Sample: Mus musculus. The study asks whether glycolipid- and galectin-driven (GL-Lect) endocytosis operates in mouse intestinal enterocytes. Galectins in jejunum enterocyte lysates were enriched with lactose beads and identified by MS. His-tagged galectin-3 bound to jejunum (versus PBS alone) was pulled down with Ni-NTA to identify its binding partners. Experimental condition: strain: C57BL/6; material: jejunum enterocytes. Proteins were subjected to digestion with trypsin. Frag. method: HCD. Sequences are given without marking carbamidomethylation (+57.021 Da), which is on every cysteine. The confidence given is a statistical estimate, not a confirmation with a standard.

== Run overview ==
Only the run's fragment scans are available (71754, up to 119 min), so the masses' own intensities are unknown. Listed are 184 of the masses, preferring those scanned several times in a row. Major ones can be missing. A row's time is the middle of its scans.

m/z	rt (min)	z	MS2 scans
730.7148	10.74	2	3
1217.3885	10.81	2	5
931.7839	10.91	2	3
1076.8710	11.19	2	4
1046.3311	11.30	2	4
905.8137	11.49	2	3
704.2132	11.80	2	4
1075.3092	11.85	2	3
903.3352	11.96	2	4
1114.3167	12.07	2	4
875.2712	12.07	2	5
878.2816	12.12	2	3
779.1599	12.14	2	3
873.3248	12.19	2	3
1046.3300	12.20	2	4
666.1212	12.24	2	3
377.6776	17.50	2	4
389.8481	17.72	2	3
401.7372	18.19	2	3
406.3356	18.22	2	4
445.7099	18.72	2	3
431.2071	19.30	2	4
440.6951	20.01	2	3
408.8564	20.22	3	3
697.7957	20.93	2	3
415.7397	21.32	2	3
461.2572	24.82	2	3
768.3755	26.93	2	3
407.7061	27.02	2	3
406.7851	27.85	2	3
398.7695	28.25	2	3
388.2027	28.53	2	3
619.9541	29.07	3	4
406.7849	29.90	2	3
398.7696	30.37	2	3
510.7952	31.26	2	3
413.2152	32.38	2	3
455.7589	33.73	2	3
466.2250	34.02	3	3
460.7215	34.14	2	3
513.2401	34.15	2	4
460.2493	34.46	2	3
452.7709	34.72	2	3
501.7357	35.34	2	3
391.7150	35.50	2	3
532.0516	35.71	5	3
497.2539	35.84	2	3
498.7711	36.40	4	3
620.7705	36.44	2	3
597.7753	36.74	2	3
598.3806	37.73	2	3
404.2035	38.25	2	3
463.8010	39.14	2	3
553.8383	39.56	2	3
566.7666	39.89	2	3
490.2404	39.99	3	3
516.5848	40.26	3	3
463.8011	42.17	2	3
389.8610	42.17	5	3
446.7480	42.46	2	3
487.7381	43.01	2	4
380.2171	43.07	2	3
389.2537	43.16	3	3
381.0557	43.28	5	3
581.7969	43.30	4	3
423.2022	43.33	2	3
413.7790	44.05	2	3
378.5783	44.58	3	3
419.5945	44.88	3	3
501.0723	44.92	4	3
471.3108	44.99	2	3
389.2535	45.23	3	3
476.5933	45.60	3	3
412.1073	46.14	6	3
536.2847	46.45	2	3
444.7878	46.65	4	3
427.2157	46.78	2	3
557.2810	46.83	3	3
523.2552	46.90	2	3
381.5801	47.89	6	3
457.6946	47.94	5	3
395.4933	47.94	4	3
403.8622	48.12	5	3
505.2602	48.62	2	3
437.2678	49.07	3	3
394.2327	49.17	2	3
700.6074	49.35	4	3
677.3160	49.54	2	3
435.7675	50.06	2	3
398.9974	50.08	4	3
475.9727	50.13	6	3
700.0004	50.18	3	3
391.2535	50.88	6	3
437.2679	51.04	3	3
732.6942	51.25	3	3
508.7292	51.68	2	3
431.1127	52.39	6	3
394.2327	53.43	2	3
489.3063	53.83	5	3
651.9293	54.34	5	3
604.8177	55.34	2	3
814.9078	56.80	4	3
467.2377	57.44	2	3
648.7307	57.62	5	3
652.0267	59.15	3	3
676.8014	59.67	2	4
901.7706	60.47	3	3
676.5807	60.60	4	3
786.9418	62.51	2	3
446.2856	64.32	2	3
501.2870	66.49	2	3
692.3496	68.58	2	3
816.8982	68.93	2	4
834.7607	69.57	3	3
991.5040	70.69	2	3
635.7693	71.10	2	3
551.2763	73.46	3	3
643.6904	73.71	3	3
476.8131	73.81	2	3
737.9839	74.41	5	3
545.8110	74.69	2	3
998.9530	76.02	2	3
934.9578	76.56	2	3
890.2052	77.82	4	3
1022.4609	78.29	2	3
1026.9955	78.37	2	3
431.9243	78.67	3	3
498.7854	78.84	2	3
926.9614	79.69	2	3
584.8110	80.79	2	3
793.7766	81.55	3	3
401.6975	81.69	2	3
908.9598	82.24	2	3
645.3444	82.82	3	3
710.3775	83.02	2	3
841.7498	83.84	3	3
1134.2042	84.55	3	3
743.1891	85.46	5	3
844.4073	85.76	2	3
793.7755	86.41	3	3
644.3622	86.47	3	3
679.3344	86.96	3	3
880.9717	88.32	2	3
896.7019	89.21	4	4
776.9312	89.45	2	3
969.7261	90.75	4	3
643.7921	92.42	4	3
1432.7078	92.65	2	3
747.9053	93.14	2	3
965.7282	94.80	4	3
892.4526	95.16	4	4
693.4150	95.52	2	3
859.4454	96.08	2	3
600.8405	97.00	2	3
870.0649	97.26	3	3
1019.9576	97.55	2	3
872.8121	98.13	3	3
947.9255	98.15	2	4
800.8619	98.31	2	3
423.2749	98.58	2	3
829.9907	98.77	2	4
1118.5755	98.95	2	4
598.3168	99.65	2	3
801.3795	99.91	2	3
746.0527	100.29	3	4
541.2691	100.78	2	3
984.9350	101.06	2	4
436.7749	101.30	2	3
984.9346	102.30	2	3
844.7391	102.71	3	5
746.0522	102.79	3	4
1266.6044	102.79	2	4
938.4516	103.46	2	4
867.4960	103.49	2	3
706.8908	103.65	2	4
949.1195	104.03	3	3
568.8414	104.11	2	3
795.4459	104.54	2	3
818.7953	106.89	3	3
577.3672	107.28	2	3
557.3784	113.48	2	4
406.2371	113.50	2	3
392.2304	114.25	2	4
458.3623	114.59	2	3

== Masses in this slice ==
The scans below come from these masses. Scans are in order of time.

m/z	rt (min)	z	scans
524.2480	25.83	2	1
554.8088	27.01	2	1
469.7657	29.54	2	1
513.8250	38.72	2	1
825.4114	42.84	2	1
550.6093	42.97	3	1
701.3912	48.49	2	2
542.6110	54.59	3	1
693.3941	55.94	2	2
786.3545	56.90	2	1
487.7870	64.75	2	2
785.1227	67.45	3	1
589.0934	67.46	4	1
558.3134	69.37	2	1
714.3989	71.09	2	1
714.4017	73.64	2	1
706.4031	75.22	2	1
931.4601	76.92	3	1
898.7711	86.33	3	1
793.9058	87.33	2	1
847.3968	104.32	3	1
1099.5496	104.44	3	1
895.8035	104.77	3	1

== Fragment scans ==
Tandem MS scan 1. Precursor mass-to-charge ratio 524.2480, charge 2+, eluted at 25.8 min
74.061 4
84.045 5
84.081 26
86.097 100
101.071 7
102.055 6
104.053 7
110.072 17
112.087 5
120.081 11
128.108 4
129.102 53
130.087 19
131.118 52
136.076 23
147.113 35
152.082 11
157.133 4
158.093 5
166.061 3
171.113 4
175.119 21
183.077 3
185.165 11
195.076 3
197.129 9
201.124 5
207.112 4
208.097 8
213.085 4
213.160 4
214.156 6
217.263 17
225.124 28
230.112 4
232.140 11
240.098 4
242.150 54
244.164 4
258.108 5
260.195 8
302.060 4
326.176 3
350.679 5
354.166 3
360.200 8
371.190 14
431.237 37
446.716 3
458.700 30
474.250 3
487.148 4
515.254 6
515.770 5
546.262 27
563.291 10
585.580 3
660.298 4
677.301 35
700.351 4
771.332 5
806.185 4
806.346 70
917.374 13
Best candidate: LQEMDAQGR
Probability correct: 99%
Fragment ions: 84.05 is E-H2O immonium | 86.10 is L/I immonium | 101.07 is Q immonium | 102.06 is E immonium | 104.05 is M immonium | 112.09 is R-NH3 immonium | 158.09 is y(1)-NH3 | 175.12 is y(1) | 214.16 is a(2) | 225.12 is b(2)-NH3 | 230.11 is internal-QE-CO | 232.14 is y(2) | 240.10 is internal-QE-H2O | 242.15 is b(2) | 258.11 is internal-QE | 354.17 is b(3)-NH3 | 360.20 is y(3) | 371.19 is b(3) | 431.24 is y(4) | 458.70 is y(8)-H2O++ | 546.26 is y(5) | 677.30 is y(6) | 806.35 is y(7) | 917.37 is y(8)-NH3

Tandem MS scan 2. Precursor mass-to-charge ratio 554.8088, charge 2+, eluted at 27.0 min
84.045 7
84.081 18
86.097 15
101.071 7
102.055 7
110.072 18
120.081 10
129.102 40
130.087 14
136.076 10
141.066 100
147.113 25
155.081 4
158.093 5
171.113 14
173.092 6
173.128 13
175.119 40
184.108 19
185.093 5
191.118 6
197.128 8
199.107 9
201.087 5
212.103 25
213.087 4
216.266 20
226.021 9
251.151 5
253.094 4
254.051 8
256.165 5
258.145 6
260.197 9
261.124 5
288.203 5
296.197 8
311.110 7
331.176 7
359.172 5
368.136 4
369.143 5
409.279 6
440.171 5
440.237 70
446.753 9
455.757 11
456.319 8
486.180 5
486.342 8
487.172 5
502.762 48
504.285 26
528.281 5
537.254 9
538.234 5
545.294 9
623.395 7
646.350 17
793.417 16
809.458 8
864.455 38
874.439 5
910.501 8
Best candidate: TPTGEHVVLR
Probability correct: 99%
Fragment ions: 84.05 is E-H2O immonium | 86.10 is L/I immonium | 102.06 is E immonium | 110.07 is H immonium | 158.09 is y(1)-NH3 | 171.11 is a(2) | 175.12 is y(1) | 199.11 is b(2) | 288.20 is y(2) | 446.75 is y(8)-H2O++ | 455.76 is y(8)++ | 486.34 is y(4) | 504.29 is y(9)++ | 623.40 is y(5) | 809.46 is y(7) | 910.50 is y(8)

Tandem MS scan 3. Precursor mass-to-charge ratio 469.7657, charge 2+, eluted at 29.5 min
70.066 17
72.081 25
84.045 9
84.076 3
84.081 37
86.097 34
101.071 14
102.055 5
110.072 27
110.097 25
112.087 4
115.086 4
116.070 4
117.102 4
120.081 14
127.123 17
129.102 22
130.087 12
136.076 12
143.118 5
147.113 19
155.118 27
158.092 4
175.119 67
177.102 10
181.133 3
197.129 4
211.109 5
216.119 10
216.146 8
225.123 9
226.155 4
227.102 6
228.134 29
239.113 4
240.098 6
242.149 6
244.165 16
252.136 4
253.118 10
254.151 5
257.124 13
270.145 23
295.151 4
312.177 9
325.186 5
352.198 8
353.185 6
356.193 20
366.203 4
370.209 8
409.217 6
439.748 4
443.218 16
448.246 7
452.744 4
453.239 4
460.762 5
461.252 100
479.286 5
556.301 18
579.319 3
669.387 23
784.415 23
Best candidate: [Delta:H(2)C(2)]-KDILMHR
Probability correct: 90%
Fragment ions: 84.08 is K-NH3 immonium | 86.10 is L/I immonium | 110.07 is H immonium | 112.09 is R-NH3 immonium | 127.12 is a(1) | 155.12 is b(1) | 158.09 is y(1)-NH3 | 175.12 is y(1) | 242.15 is a(2) | 252.14 is b(2)-H2O | 253.12 is b(2)-NH3 | 270.15 is b(2) | 295.15 is y(2)-NH3 | 312.18 is y(2) | 366.20 is b(3)-NH3 | 443.22 is y(3) | 460.76 is prec-H2O++ | 461.25 is prec-NH3++ | 479.29 is b(4)-NH3 | 556.30 is y(4) | 669.39 is y(5) | 784.42 is y(6)

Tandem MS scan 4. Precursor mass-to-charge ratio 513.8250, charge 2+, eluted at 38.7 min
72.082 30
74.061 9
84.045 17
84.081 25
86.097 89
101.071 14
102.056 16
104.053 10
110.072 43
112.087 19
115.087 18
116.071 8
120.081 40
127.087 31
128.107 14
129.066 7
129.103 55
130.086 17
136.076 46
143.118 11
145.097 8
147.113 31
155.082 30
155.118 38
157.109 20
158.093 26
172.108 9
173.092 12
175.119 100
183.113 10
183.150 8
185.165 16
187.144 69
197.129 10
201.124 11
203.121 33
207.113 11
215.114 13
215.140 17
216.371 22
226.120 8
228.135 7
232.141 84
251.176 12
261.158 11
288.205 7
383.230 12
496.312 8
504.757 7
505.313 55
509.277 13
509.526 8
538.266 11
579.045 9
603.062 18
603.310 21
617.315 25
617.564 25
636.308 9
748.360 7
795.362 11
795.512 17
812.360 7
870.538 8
Best candidate: RIVLLAEGR
Probability correct: 90%
Fragment ions: 72.08 is V immonium | 84.05 is E-H2O immonium | 86.10 is L/I immonium | 102.06 is E immonium | 112.09 is R-NH3 immonium | 157.11 is y(1)-H2O | 158.09 is y(1)-NH3 | 175.12 is y(1) | 215.11 is y(2)-NH3 | 232.14 is y(2) | 505.31 is prec-NH3++ | 795.51 is b(7) | 870.54 is y(8)

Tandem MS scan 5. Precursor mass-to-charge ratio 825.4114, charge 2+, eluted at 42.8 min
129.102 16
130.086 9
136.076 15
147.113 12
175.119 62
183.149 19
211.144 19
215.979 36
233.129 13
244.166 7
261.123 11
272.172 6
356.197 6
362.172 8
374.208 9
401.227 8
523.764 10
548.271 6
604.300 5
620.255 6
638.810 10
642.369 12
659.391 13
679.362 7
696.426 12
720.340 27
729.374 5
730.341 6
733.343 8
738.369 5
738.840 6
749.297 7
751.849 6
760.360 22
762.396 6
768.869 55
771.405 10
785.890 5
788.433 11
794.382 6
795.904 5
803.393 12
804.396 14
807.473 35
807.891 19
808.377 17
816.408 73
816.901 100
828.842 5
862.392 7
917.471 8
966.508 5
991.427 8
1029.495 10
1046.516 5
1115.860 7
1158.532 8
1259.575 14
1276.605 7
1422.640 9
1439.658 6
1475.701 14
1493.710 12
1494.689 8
Best candidate: LPYTEEEEQLSRR
Probability correct: 99%
Fragment ions: 136.08 is Y immonium | 175.12 is y(1) | 183.15 is a(2) | 211.14 is b(2) | 233.13 is internal-PY-CO | 261.12 is internal-PY | 356.20 is b(3)-H2O | 362.17 is internal-PYT | 374.21 is b(3) | 401.23 is y(3)-NH3 | 523.76 is y(8)++ | 604.30 is b(5) | 620.26 is internal-PYTEE | 638.81 is y(10)++ | 642.37 is y(5)-NH3 | 659.39 is y(5) | 720.34 is y(11)++ | 733.34 is b(6) | 738.37 is b(12)++ | 749.30 is internal-PYTEEE | 760.36 is y(12)-NH3++ | 768.87 is y(12)++ | 771.41 is y(6)-NH3 | 788.43 is y(6) | 816.41 is prec-H2O++ | 816.90 is prec-NH3++ | 862.39 is b(7) | 917.47 is y(7) | 991.43 is b(8) | 1029.50 is y(8)-NH3 | 1046.52 is y(8) | 1158.53 is y(9)-NH3 | 1259.58 is y(10)-NH3 | 1276.61 is y(10) | 1422.64 is y(11)-NH3 | 1439.66 is y(11) | 1475.70 is b(12)

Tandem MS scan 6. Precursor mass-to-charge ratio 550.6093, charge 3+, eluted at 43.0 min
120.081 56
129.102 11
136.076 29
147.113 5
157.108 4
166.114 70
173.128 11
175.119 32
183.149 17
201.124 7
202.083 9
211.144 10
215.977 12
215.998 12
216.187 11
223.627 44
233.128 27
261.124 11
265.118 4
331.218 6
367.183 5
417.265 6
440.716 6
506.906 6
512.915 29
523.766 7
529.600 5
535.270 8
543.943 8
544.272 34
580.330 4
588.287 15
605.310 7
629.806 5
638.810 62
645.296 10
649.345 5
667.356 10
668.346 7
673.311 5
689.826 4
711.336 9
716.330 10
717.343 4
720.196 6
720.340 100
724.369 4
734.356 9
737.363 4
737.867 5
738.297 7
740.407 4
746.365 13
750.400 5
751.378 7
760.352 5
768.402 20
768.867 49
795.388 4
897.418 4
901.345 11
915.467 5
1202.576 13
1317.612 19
The same neutral mass as scan 5, in a different charge state and at about the same time. Recurring here: that scan's b(2), y(1), y(8)++, y(10)++, y(11)++ and y(12)++.
Best candidate: LPYTEEEEQLSRR
Probability correct: 99%
Fragment ions: 136.08 is Y immonium | 157.11 is y(1)-H2O | 166.11 is y(2)++ | 173.13 is internal-LS-CO | 175.12 is y(1) | 183.15 is a(2) | 201.12 is internal-LS | 211.14 is b(2) | 233.13 is internal-PY-CO | 261.12 is internal-PY | 265.12 is internal-YT | 331.22 is y(2) | 512.92 is y(12)+++ | 523.77 is y(8)++ | 588.29 is y(9)++ | 629.81 is y(10)-H2O++ | 638.81 is y(10)++ | 711.34 is y(11)-H2O++ | 720.34 is y(11)++ | 760.35 is y(12)-NH3++ | 768.87 is y(12)++

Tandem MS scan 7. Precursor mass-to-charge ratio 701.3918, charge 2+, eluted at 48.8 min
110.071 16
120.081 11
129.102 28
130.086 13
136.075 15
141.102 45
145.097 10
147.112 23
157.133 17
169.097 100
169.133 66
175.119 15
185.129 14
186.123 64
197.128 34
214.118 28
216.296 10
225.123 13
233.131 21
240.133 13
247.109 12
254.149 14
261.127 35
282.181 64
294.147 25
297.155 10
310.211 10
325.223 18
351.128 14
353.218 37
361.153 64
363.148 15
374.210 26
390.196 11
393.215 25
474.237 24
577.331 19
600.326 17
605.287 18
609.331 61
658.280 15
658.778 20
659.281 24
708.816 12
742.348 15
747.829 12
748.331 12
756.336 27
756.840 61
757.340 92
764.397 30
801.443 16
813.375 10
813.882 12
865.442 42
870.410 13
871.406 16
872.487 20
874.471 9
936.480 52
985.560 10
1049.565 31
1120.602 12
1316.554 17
Best candidate: LAPALATGNTVVM[Oxidation]K
Probability correct: 99%
Fragment ions: 129.10 is y(1)-H2O | 130.09 is y(1)-NH3 | 147.11 is y(1) | 157.13 is a(2) | 185.13 is b(2) | 240.13 is internal-APA | 282.18 is b(3) | 294.15 is y(2) | 325.22 is a(4) | 353.22 is b(4) | 393.22 is y(3) | 577.33 is y(12)-CH4SO++ | 600.33 is y(12)-H2O++ | 609.33 is y(12)++ | 764.40 is y(7) | 801.44 is y(8)-CH4SO | 865.44 is y(8) | 872.49 is y(9)-CH4SO | 936.48 is y(9) | 985.56 is y(10)-CH4SO | 1049.57 is y(10) | 1120.60 is y(11)
Likely also present: NVM[Oxidation]LLPVGSADDGAHSQNEK [z=3] - 214.12 is b(2) | 361.15 is b(3) | 390.20 is y(3) | 474.24 is b(4) | 605.29 is y(5) | 742.35 is y(6) | 870.41 is y(8)

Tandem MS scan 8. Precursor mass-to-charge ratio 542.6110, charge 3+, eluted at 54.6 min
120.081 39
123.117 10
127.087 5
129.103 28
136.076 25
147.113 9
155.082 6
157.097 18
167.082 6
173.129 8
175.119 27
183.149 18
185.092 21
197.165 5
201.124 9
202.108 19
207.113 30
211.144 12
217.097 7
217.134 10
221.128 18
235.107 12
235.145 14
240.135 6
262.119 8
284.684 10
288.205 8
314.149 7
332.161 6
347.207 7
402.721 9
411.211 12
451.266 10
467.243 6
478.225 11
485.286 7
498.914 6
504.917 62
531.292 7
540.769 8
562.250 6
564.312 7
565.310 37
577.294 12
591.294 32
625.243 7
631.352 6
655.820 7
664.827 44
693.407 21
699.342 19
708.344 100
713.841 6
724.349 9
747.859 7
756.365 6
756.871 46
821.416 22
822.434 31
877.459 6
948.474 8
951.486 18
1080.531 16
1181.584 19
Best candidate: LPSFTEEEKNYIR
Probability correct: 99%
Fragment ions: 120.08 is F immonium | 136.08 is Y immonium | 157.10 is internal-PS-CO | 167.08 is internal-PS-H2O | 175.12 is y(1) | 183.15 is a(2) | 185.09 is internal-PS | 207.11 is internal-SF-CO | 211.14 is b(2) | 217.10 is internal-SF-H2O | 235.11 is internal-SF | 288.21 is y(2) | 314.15 is internal-PSF-H2O | 332.16 is internal-PSF | 347.21 is y(5)++ | 402.72 is y(6)-H2O++ | 451.27 is y(3) | 467.24 is y(7)-H2O++ | 504.92 is y(12)+++ | 540.77 is y(8)++ | 562.25 is internal-PSFTE | 565.31 is y(4) | 591.29 is y(9)++ | 655.82 is y(10)-H2O++ | 664.83 is y(10)++ | 693.41 is y(5) | 699.34 is y(11)-H2O++ | 708.34 is y(11)++ | 747.86 is y(12)-H2O++ | 756.87 is y(12)++ | 951.49 is y(7) | 1080.53 is y(8) | 1181.58 is y(9)

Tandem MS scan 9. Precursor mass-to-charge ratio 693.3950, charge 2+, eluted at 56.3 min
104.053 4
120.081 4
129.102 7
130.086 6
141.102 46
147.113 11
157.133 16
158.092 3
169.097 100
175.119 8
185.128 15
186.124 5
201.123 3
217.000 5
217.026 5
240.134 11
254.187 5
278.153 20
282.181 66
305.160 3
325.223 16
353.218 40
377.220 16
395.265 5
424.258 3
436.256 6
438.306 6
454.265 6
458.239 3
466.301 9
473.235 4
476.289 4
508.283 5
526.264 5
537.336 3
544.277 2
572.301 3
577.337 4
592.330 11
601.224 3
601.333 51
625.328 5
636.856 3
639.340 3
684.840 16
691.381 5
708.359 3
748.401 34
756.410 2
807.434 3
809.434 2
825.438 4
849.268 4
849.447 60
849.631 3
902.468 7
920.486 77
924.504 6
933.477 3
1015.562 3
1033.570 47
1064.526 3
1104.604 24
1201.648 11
Relative to scan 7, this peptide measures about 15.99 Da lighter. Shared peaks include scan 7's b(2), b(3), b(4) and y(1). Shifted by that mass: that scan's y(2) to 278.15, y(3) to 377.22, y(7) to 748.40, y(8) to 849.45, y(9) to 920.49.
Best candidate: LAPALATGNTVVMK
Probability correct: 99%
Fragment ions: 104.05 is M immonium | 129.10 is y(1)-H2O | 130.09 is y(1)-NH3 | 141.10 is internal-AP-CO | 147.11 is y(1) | 157.13 is a(2) | 169.10 is internal-AP | 185.13 is b(2) | 201.12 is internal-TV | 240.13 is internal-APA | 254.19 is a(3) | 278.15 is y(2) | 282.18 is b(3) | 325.22 is a(4) | 353.22 is b(4) | 377.22 is y(3) | 438.31 is a(5) | 454.27 is internal-PALAT | 466.30 is b(5) | 476.29 is y(4) | 508.28 is y(10)-H2O++ | 537.34 is b(6) | 577.34 is y(5) | 592.33 is y(12)-H2O++ | 601.33 is y(12)++ | 636.86 is y(13)++ | 691.38 is y(6) | 748.40 is y(7) | 849.45 is y(8) | 902.47 is y(9)-H2O | 920.49 is y(9) | 1015.56 is y(10)-H2O | 1033.57 is y(10) | 1104.60 is y(11)

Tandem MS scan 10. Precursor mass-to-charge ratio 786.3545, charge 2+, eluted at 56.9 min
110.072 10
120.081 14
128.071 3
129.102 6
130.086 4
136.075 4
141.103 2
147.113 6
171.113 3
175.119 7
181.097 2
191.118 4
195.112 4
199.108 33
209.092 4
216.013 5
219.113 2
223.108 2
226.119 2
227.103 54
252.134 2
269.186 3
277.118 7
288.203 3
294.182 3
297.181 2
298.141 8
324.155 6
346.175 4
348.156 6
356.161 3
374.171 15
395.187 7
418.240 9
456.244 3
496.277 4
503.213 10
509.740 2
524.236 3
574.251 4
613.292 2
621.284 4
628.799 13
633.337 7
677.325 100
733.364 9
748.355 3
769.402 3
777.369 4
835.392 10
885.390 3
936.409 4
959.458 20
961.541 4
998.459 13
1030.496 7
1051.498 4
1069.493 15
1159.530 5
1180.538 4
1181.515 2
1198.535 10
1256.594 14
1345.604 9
Best candidate: [Delta:H(2)C(2)]-EAFEAYSDHTTFK
Probability correct: 90%
Fragment ions: 110.07 is H immonium | 120.08 is F immonium | 128.07 is a(1) | 129.10 is y(1)-H2O | 130.09 is y(1)-NH3 | 136.08 is Y immonium | 147.11 is y(1) | 191.12 is internal-AF-CO | 199.11 is a(2) | 209.09 is b(2)-H2O | 219.11 is internal-AF | 227.10 is b(2) | 277.12 is internal-FE | 294.18 is y(2) | 346.18 is a(3) | 348.16 is internal-AFE | 356.16 is b(3)-H2O | 374.17 is b(3) | 496.28 is y(4) | 503.21 is b(4) | 574.25 is b(5) | 633.34 is y(5) | 748.36 is y(6) | 835.39 is y(7) | 998.46 is y(8) | 1069.49 is y(9) | 1181.52 is y(10)-NH3 | 1198.54 is y(10) | 1345.60 is y(11)

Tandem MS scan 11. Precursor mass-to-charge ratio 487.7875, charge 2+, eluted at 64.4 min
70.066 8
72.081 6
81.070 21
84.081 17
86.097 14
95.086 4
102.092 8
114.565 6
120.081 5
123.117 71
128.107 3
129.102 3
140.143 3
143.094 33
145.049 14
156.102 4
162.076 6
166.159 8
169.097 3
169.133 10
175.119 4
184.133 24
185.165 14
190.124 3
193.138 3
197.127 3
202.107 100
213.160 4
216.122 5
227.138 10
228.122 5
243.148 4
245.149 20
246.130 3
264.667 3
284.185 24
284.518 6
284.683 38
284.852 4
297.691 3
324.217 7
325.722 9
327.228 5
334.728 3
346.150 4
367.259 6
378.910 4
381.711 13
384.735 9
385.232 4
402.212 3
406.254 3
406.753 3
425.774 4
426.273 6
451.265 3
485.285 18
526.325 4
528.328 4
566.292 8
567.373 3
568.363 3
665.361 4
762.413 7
Best candidate: VLPVDYLR
Probability correct: 90%
Fragment ions: 70.07 is P immonium | 72.08 is V immonium | 86.10 is L/I immonium | 175.12 is y(1) | 185.17 is a(2) | 213.16 is b(2) | 381.71 is y(6)++ | 451.27 is y(3) | 566.29 is y(4) | 665.36 is y(5) | 762.41 is y(6)

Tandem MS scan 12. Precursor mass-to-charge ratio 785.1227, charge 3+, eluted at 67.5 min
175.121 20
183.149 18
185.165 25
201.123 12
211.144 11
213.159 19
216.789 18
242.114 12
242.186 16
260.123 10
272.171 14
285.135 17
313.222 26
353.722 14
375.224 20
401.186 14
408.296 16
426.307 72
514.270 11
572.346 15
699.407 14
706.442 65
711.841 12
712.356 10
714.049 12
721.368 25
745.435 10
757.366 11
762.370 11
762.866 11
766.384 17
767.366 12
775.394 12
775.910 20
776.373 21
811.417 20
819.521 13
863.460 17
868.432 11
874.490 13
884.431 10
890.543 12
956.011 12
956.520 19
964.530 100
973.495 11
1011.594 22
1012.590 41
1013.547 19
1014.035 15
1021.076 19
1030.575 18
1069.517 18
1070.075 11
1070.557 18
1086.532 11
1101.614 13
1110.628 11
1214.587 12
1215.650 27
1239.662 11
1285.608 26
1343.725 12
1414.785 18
Best candidate: ALKIPAMTIAKNAGVEGSLIVEK
Probability correct: 90%
Fragment ions: 313.22 is b(3) | 375.22 is y(3) | 401.19 is internal-PAMT | 408.30 is b(4)-H2O | 426.31 is b(4) | 514.27 is internal-PAMTI | 745.44 is y(7) | 874.49 is y(8) | 956.01 is y(19)-NH3++ | 956.52 is y(9)-NH3 | 964.53 is y(19)++ | 1013.55 is y(10)-NH3 | 1021.08 is y(20)++ | 1030.58 is y(10) | 1101.61 is y(11) | 1215.65 is y(12) | 1414.79 is y(14)

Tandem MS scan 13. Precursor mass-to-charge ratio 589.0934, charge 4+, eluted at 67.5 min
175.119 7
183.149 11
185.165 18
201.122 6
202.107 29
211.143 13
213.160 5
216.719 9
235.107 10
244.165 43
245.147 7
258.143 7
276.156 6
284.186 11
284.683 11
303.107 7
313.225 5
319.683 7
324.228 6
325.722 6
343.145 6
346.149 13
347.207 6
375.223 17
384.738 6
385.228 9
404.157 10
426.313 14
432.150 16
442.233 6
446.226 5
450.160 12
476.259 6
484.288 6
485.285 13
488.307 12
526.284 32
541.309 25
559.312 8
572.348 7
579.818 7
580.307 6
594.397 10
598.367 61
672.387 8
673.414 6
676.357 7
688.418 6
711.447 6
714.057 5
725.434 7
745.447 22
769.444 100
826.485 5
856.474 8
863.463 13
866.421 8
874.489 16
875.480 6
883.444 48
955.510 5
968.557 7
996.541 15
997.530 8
The same neutral mass as scan 12, at another charge and at about the same time. The peaks in common include scan 12's b(3), b(4), y(3), y(7) and y(8).
Best candidate: ALKIPAMTIAKNAGVEGSLIVEK
Probability correct: 99%
Fragment ions: 258.14 is y(2)-H2O | 276.16 is y(2) | 313.23 is b(3) | 375.22 is y(3) | 426.31 is b(4) | 488.31 is y(4) | 594.40 is b(6) | 672.39 is y(13)++ | 688.42 is y(6) | 725.43 is b(7) | 745.45 is y(7) | 826.49 is b(8) | 856.47 is y(8)-H2O | 874.49 is y(8) | 955.51 is y(19)-H2O++

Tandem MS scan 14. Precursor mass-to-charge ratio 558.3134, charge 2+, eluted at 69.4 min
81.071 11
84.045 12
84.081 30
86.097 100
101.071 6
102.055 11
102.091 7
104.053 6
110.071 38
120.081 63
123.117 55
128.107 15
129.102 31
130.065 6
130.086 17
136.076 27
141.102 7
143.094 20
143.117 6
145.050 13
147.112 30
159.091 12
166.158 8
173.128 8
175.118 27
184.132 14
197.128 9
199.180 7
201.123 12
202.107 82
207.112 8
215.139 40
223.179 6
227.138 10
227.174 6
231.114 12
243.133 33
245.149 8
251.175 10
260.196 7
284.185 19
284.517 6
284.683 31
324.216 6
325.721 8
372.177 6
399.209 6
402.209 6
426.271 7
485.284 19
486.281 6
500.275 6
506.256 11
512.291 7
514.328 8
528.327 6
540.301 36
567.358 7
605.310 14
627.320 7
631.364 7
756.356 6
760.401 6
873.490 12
Best candidate: LELELEELK
Probability correct: 98%
Fragment ions: 84.05 is E-H2O immonium | 84.08 is K-NH3 immonium | 86.10 is L/I immonium | 102.06 is E immonium | 129.10 is y(1)-H2O | 130.09 is y(1)-NH3 | 147.11 is y(1) | 215.14 is a(2) | 243.13 is b(2) | 260.20 is y(2) | 372.18 is internal-ELE | 631.36 is y(5) | 760.40 is y(6) | 873.49 is y(7)

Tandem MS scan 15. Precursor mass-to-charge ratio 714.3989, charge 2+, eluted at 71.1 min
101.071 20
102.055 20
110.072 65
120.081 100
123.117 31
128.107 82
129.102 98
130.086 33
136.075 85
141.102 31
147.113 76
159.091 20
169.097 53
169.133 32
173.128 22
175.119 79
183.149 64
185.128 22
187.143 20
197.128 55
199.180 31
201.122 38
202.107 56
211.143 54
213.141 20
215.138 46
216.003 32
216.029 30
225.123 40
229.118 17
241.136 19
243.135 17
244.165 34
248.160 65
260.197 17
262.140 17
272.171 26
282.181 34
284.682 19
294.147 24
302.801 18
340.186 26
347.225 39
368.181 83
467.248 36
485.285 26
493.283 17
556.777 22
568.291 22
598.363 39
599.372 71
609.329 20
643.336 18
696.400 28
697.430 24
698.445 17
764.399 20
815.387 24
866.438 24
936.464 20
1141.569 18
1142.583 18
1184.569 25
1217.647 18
Best candidate: [Delta:H(2)C(2)]-LAPALATGNTVVM[Oxidation]K
Probability correct: 35%
Fragment ions: 129.10 is y(1)-H2O | 130.09 is y(1)-NH3 | 147.11 is y(1) | 183.15 is a(2) | 211.14 is b(2) | 294.15 is y(2) | 609.33 is y(12)++ | 764.40 is y(7) | 936.46 is y(9) | 1217.65 is y(12)

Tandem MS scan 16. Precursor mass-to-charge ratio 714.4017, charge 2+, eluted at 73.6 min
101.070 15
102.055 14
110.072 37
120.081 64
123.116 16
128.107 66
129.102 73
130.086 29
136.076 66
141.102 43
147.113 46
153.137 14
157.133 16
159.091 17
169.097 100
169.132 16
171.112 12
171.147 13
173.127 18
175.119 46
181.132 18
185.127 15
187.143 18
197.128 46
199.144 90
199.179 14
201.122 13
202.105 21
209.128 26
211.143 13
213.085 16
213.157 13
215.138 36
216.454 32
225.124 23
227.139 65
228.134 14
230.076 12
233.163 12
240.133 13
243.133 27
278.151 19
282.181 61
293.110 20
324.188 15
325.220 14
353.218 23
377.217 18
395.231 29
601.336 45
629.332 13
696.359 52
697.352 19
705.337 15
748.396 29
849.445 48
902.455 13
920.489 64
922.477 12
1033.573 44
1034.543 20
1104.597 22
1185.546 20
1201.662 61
Against scan 9, this peptide measures about 42.01 Da heavier. Recurring here: scan 9's y(2), y(3), y(7), y(8), y(9), y(10), y(11) and y(12)++. Moved by the same mass: that scan's b(2) to 227.14, b(3) to 324.19, b(4) to 395.23.
Best candidate: [Acetyl]-LAPALATGNTVVMK
Probability correct: 85%
Fragment ions: 128.11 is a(1) | 129.10 is y(1)-H2O | 130.09 is y(1)-NH3 | 147.11 is y(1) | 199.14 is a(2) | 209.13 is b(2)-H2O | 227.14 is b(2) | 240.13 is internal-APA | 278.15 is y(2) | 282.18 is internal-PAL | 324.19 is b(3) | 353.22 is internal-APAL | 377.22 is y(3) | 395.23 is b(4) | 601.34 is y(12)++ | 748.40 is y(7) | 849.45 is y(8) | 920.49 is y(9) | 1033.57 is y(10) | 1034.54 is b(11)-NH3 | 1104.60 is y(11) | 1201.66 is y(12)

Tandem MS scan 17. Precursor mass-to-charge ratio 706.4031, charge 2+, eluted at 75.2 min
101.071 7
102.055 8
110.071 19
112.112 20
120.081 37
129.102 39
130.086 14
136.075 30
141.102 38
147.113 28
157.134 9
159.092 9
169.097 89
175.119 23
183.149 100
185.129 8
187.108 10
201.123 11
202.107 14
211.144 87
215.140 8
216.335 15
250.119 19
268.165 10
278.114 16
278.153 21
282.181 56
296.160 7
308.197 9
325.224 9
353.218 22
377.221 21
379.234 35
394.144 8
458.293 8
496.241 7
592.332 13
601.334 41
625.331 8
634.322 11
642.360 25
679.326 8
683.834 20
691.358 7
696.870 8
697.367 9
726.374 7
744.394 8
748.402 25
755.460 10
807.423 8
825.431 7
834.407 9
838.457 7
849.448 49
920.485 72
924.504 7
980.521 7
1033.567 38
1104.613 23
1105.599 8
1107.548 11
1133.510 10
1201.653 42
Relative to scan 9, the neutral mass is about 26.02 Da heavier. The peaks in common include that scan's y(2), y(3), y(7), y(8), y(9), y(10), y(11) and y(12)++. Shifted by that mass: that scan's b(2) to 211.14, b(3) to 308.20, b(4) to 379.23.
Best candidate: [Delta:H(2)C(2)]-LAPALATGNTVVMK
Probability correct: 85%
Fragment ions: 112.11 is a(1) | 129.10 is y(1)-H2O | 130.09 is y(1)-NH3 | 141.10 is internal-AP-CO | 147.11 is y(1) | 157.13 is internal-AL-CO | 169.10 is internal-AP | 183.15 is a(2) | 185.13 is internal-AL | 201.12 is internal-TV | 211.14 is b(2) | 278.15 is y(2) | 282.18 is internal-PAL | 308.20 is b(3) | 353.22 is internal-APAL | 377.22 is y(3) | 379.23 is b(4) | 592.33 is y(12)-H2O++ | 601.33 is y(12)++ | 748.40 is y(7) | 849.45 is y(8) | 920.49 is y(9) | 1033.57 is y(10) | 1104.61 is y(11) | 1201.65 is y(12)

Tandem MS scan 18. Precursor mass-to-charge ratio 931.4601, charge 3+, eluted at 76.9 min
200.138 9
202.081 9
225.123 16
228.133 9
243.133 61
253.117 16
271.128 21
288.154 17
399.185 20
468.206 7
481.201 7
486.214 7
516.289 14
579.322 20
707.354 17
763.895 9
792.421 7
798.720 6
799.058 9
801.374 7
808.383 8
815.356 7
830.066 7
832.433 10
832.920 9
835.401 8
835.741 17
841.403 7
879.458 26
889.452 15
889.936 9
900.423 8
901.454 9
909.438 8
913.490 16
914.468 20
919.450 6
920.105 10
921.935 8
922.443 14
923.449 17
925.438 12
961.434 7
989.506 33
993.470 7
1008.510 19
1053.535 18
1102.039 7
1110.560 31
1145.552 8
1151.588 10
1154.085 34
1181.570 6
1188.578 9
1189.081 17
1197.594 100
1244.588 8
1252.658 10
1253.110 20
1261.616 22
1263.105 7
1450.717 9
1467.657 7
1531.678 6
Best candidate: [Acetyl]-DLQSSNQLSNHISSLFREDQIYR
Probability correct: 85%
Fragment ions: 202.08 is internal-SN | 243.13 is a(2) | 253.12 is b(2)-H2O | 271.13 is b(2) | 288.15 is internal-ISS | 399.19 is b(3) | 468.21 is b(4)-H2O | 486.21 is b(4) | 579.32 is y(4) | 707.35 is y(11)++ | 763.90 is y(12)++ | 815.36 is b(7) | 832.43 is y(13)++ | 889.45 is y(14)++ | 925.44 is prec-H2O+++ | 989.51 is y(16)++ | 1053.54 is y(17)++ | 1102.04 is y(18)-NH3++ | 1110.56 is y(18)++ | 1145.55 is y(19)-NH3++ | 1154.09 is y(19)++ | 1188.58 is y(20)-H2O++ | 1189.08 is y(20)-NH3++ | 1197.59 is y(20)++ | 1253.11 is y(21)-NH3++ | 1261.62 is y(21)++

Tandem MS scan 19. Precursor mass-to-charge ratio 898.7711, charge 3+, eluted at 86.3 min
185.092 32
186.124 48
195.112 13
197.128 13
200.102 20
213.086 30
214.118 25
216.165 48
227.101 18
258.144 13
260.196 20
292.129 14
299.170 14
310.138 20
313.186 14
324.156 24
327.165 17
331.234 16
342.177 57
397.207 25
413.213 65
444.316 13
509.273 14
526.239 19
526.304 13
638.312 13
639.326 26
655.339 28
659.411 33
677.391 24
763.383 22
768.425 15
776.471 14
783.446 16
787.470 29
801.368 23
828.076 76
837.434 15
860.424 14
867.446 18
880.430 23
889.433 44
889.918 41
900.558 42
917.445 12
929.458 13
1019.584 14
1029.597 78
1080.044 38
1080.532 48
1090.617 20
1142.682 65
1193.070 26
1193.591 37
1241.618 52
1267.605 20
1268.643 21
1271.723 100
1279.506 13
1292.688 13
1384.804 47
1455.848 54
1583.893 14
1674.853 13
Best candidate: DPPPEPVECPEEDIADKVIFLER
Probability correct: 90%
Fragment ions: 185.09 is a(2) | 213.09 is b(2) | 292.13 is b(3)-H2O | 310.14 is b(3) | 677.39 is y(5) | 776.47 is y(6) | 828.08 is y(21)+++ | 837.43 is y(14)++ | 860.42 is y(22)+++ | 917.45 is y(15)++ | 1019.58 is y(8) | 1080.04 is y(18)++ | 1090.62 is y(9) | 1193.07 is y(20)++ | 1241.62 is y(21)++

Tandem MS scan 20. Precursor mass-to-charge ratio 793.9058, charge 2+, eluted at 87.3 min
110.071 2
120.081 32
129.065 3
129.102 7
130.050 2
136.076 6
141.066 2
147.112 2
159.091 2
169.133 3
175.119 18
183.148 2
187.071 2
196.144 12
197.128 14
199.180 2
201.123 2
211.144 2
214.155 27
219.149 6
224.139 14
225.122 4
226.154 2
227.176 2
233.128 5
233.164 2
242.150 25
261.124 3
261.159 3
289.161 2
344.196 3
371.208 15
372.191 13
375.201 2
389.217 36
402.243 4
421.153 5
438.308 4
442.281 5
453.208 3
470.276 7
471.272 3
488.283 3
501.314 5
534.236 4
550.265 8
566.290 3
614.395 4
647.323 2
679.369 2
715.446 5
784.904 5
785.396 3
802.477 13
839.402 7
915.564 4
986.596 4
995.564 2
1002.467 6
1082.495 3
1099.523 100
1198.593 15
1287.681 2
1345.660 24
Best candidate: QLFVPYCILYDR
Probability correct: 99%
Fragment ions: 120.08 is F immonium | 136.08 is Y immonium | 169.13 is internal-VP-CO | 175.12 is y(1) | 197.13 is internal-VP | 199.18 is internal-IL-CO | 214.16 is a(2) | 224.14 is b(2)-H2O | 225.12 is b(2)-NH3 | 227.18 is internal-IL | 233.13 is internal-PY-CO | 233.16 is internal-LF-CO | 242.15 is b(2) | 261.12 is internal-PY | 261.16 is internal-LF | 344.20 is internal-FVP | 371.21 is b(3)-H2O | 372.19 is b(3)-NH3 | 389.22 is b(3) | 421.15 is internal-PYC | 453.21 is y(3) | 470.28 is b(4)-H2O | 488.28 is b(4) | 534.24 is internal-PYCI | 550.27 is y(8)++ | 566.29 is y(4) | 647.32 is internal-PYCIL | 679.37 is y(5) | 784.90 is prec-H2O++ | 785.40 is prec-NH3++ | 839.40 is y(6) | 1002.47 is y(7) | 1082.50 is y(8)-NH3 | 1099.52 is y(8) | 1198.59 is y(9) | 1345.66 is y(10)

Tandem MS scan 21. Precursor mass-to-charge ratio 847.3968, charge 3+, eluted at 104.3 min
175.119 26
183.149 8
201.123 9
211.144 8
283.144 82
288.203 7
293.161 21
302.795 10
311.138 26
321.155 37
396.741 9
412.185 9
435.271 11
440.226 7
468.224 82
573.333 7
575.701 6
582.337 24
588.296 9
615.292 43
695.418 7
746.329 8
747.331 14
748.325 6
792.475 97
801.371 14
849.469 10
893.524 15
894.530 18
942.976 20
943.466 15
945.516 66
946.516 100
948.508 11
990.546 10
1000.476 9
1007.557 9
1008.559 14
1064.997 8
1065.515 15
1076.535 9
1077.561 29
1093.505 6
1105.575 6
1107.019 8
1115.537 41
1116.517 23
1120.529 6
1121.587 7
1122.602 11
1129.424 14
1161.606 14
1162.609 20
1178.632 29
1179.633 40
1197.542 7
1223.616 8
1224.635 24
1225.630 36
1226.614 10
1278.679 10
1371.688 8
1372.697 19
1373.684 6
Best candidate: FYTEDGNWDLVGNNTPIFFIR with a sodium ion in place of a proton (+21.982 Da); the site is not settled
Probability correct: 90%
Fragment ions: 175.12 is y(1) | 283.14 is a(2) | 288.20 is y(2) | 311.14 is b(2) | 396.74 is y(6)++ | 412.19 is b(3) | 435.27 is y(3) | 582.34 is y(4) | 695.42 is y(5) | 792.48 is y(6) | 893.52 is y(7) | 942.98 is y(16)++ | 990.55 is y(8)-NH3 | 1000.48 is y(17)++ | 1007.56 is y(8) | 1065.00 is y(18)++ | 1107.02 is y(19)-NH3++ | 1115.54 is y(19)++ | 1161.61 is y(10)-NH3 | 1178.63 is y(10) | 1179.63 is y(10) isotope

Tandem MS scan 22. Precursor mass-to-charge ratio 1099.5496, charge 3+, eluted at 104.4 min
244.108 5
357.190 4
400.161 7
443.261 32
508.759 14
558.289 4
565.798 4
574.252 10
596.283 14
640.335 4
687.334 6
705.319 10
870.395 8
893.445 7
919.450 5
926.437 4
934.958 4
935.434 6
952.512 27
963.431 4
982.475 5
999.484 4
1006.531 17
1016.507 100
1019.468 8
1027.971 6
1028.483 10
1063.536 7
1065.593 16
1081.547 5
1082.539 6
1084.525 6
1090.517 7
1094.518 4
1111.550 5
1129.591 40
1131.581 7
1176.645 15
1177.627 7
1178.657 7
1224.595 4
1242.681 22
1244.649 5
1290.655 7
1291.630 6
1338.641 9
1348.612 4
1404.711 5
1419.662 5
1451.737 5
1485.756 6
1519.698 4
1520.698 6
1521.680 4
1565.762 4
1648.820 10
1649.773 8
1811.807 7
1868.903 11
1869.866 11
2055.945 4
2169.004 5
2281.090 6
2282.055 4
Best candidate: DFHPVPSIIGINNDEYGWILPTIM[Oxidation]DPAQK
Probability correct: 99%
Fragment ions: 244.11 is internal-GW | 357.19 is internal-GWI | 400.16 is b(3) | 443.26 is y(4) | 508.76 is y(9)++ | 558.29 is y(5) | 574.25 is internal-PTIM[Oxidation]D | 596.28 is b(5) | 705.32 is y(6) | 893.45 is b(8) | 919.45 is y(8) | 926.44 is b(17)-NH3++ | 934.96 is b(17)++ | 952.51 is y(9)-CH4SO | 999.48 is y(9)-NH3 | 1006.53 is b(9) | 1016.51 is y(9) | 1019.47 is b(18)-NH3++ | 1027.97 is b(18)++ | 1063.54 is b(10) | 1065.59 is y(10)-CH4SO | 1084.53 is b(19)++ | 1129.59 is y(10) | 1176.65 is b(11) | 1242.68 is y(11) | 1404.71 is b(13) | 1485.76 is y(13) | 1648.82 is b(15) | 1868.90 is b(17) | 2281.09 is b(20)

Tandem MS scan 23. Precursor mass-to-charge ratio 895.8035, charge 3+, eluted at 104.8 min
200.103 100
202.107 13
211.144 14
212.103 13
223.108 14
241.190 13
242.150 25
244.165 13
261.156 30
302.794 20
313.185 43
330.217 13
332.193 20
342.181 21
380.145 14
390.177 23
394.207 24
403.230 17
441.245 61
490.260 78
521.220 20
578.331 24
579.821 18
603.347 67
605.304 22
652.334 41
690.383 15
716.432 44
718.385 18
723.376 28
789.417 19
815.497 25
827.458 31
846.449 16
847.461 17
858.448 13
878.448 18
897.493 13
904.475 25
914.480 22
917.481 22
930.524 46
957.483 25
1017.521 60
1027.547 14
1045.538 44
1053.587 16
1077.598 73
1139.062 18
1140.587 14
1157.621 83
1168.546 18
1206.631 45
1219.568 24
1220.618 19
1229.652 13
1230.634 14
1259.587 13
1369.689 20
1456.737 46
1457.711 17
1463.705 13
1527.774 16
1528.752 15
Best candidate: AQLQPNPPAQLASYEFDVLISAAGGK
Probability correct: 99%
Fragment ions: 200.10 is b(2) | 212.10 is internal-PN | 242.15 is internal-QL | 261.16 is y(3) | 313.19 is b(3) | 332.19 is y(4) | 380.15 is internal-SYE | 394.21 is internal-PPAQ | 403.23 is y(5) | 441.25 is b(4) | 490.26 is y(6) | 578.33 is internal-PPAQLA | 603.35 is y(7) | 605.30 is internal-PNPPAQ | 652.33 is b(6) | 716.43 is y(8) | 815.50 is y(9) | 846.45 is b(8) | 917.48 is b(9) | 930.52 is y(10) | 1017.52 is y(20)++ | 1027.55 is b(10)-H2O | 1045.54 is b(10) | 1077.60 is y(11) | 1206.63 is y(12) | 1229.65 is b(12) | 1369.69 is y(13) | 1456.74 is y(14) | 1527.77 is y(15)

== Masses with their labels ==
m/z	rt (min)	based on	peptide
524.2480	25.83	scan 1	LQEMDAQGR
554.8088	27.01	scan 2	TPTGEHVVLR
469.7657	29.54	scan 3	[Delta:H(2)C(2)]-KDILMHR
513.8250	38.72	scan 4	RIVLLAEGR
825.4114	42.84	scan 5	LPYTEEEEQLSRR
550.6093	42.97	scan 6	LPYTEEEEQLSRR
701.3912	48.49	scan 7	LAPALATGNTVVM[Oxidation]K
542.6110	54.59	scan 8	LPSFTEEEKNYIR
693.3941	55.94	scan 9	LAPALATGNTVVMK
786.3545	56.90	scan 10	[Delta:H(2)C(2)]-EAFEAYSDHTTFK
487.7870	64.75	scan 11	VLPVDYLR
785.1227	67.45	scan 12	ALKIPAMTIAKNAGVEGSLIVEK
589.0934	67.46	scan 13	ALKIPAMTIAKNAGVEGSLIVEK
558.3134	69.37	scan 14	LELELEELK
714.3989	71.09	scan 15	[Delta:H(2)C(2)]-LAPALATGNTVVM[Oxidation]K (only a guess)
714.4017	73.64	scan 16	[Acetyl]-LAPALATGNTVVMK
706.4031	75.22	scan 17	[Delta:H(2)C(2)]-LAPALATGNTVVMK
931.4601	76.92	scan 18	[Acetyl]-DLQSSNQLSNHISSLFREDQIYR
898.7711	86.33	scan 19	DPPPEPVECPEEDIADKVIFLER
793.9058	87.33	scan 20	QLFVPYCILYDR
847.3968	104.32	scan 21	FYTEDGNWDLVGNNTPIFFIR with a sodium ion in place of a proton (+21.982 Da); the site is not settled
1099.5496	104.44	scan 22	DFHPVPSIIGINNDEYGWILPTIM[Oxidation]DPAQK
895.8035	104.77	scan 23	AQLQPNPPAQLASYEFDVLISAAGGK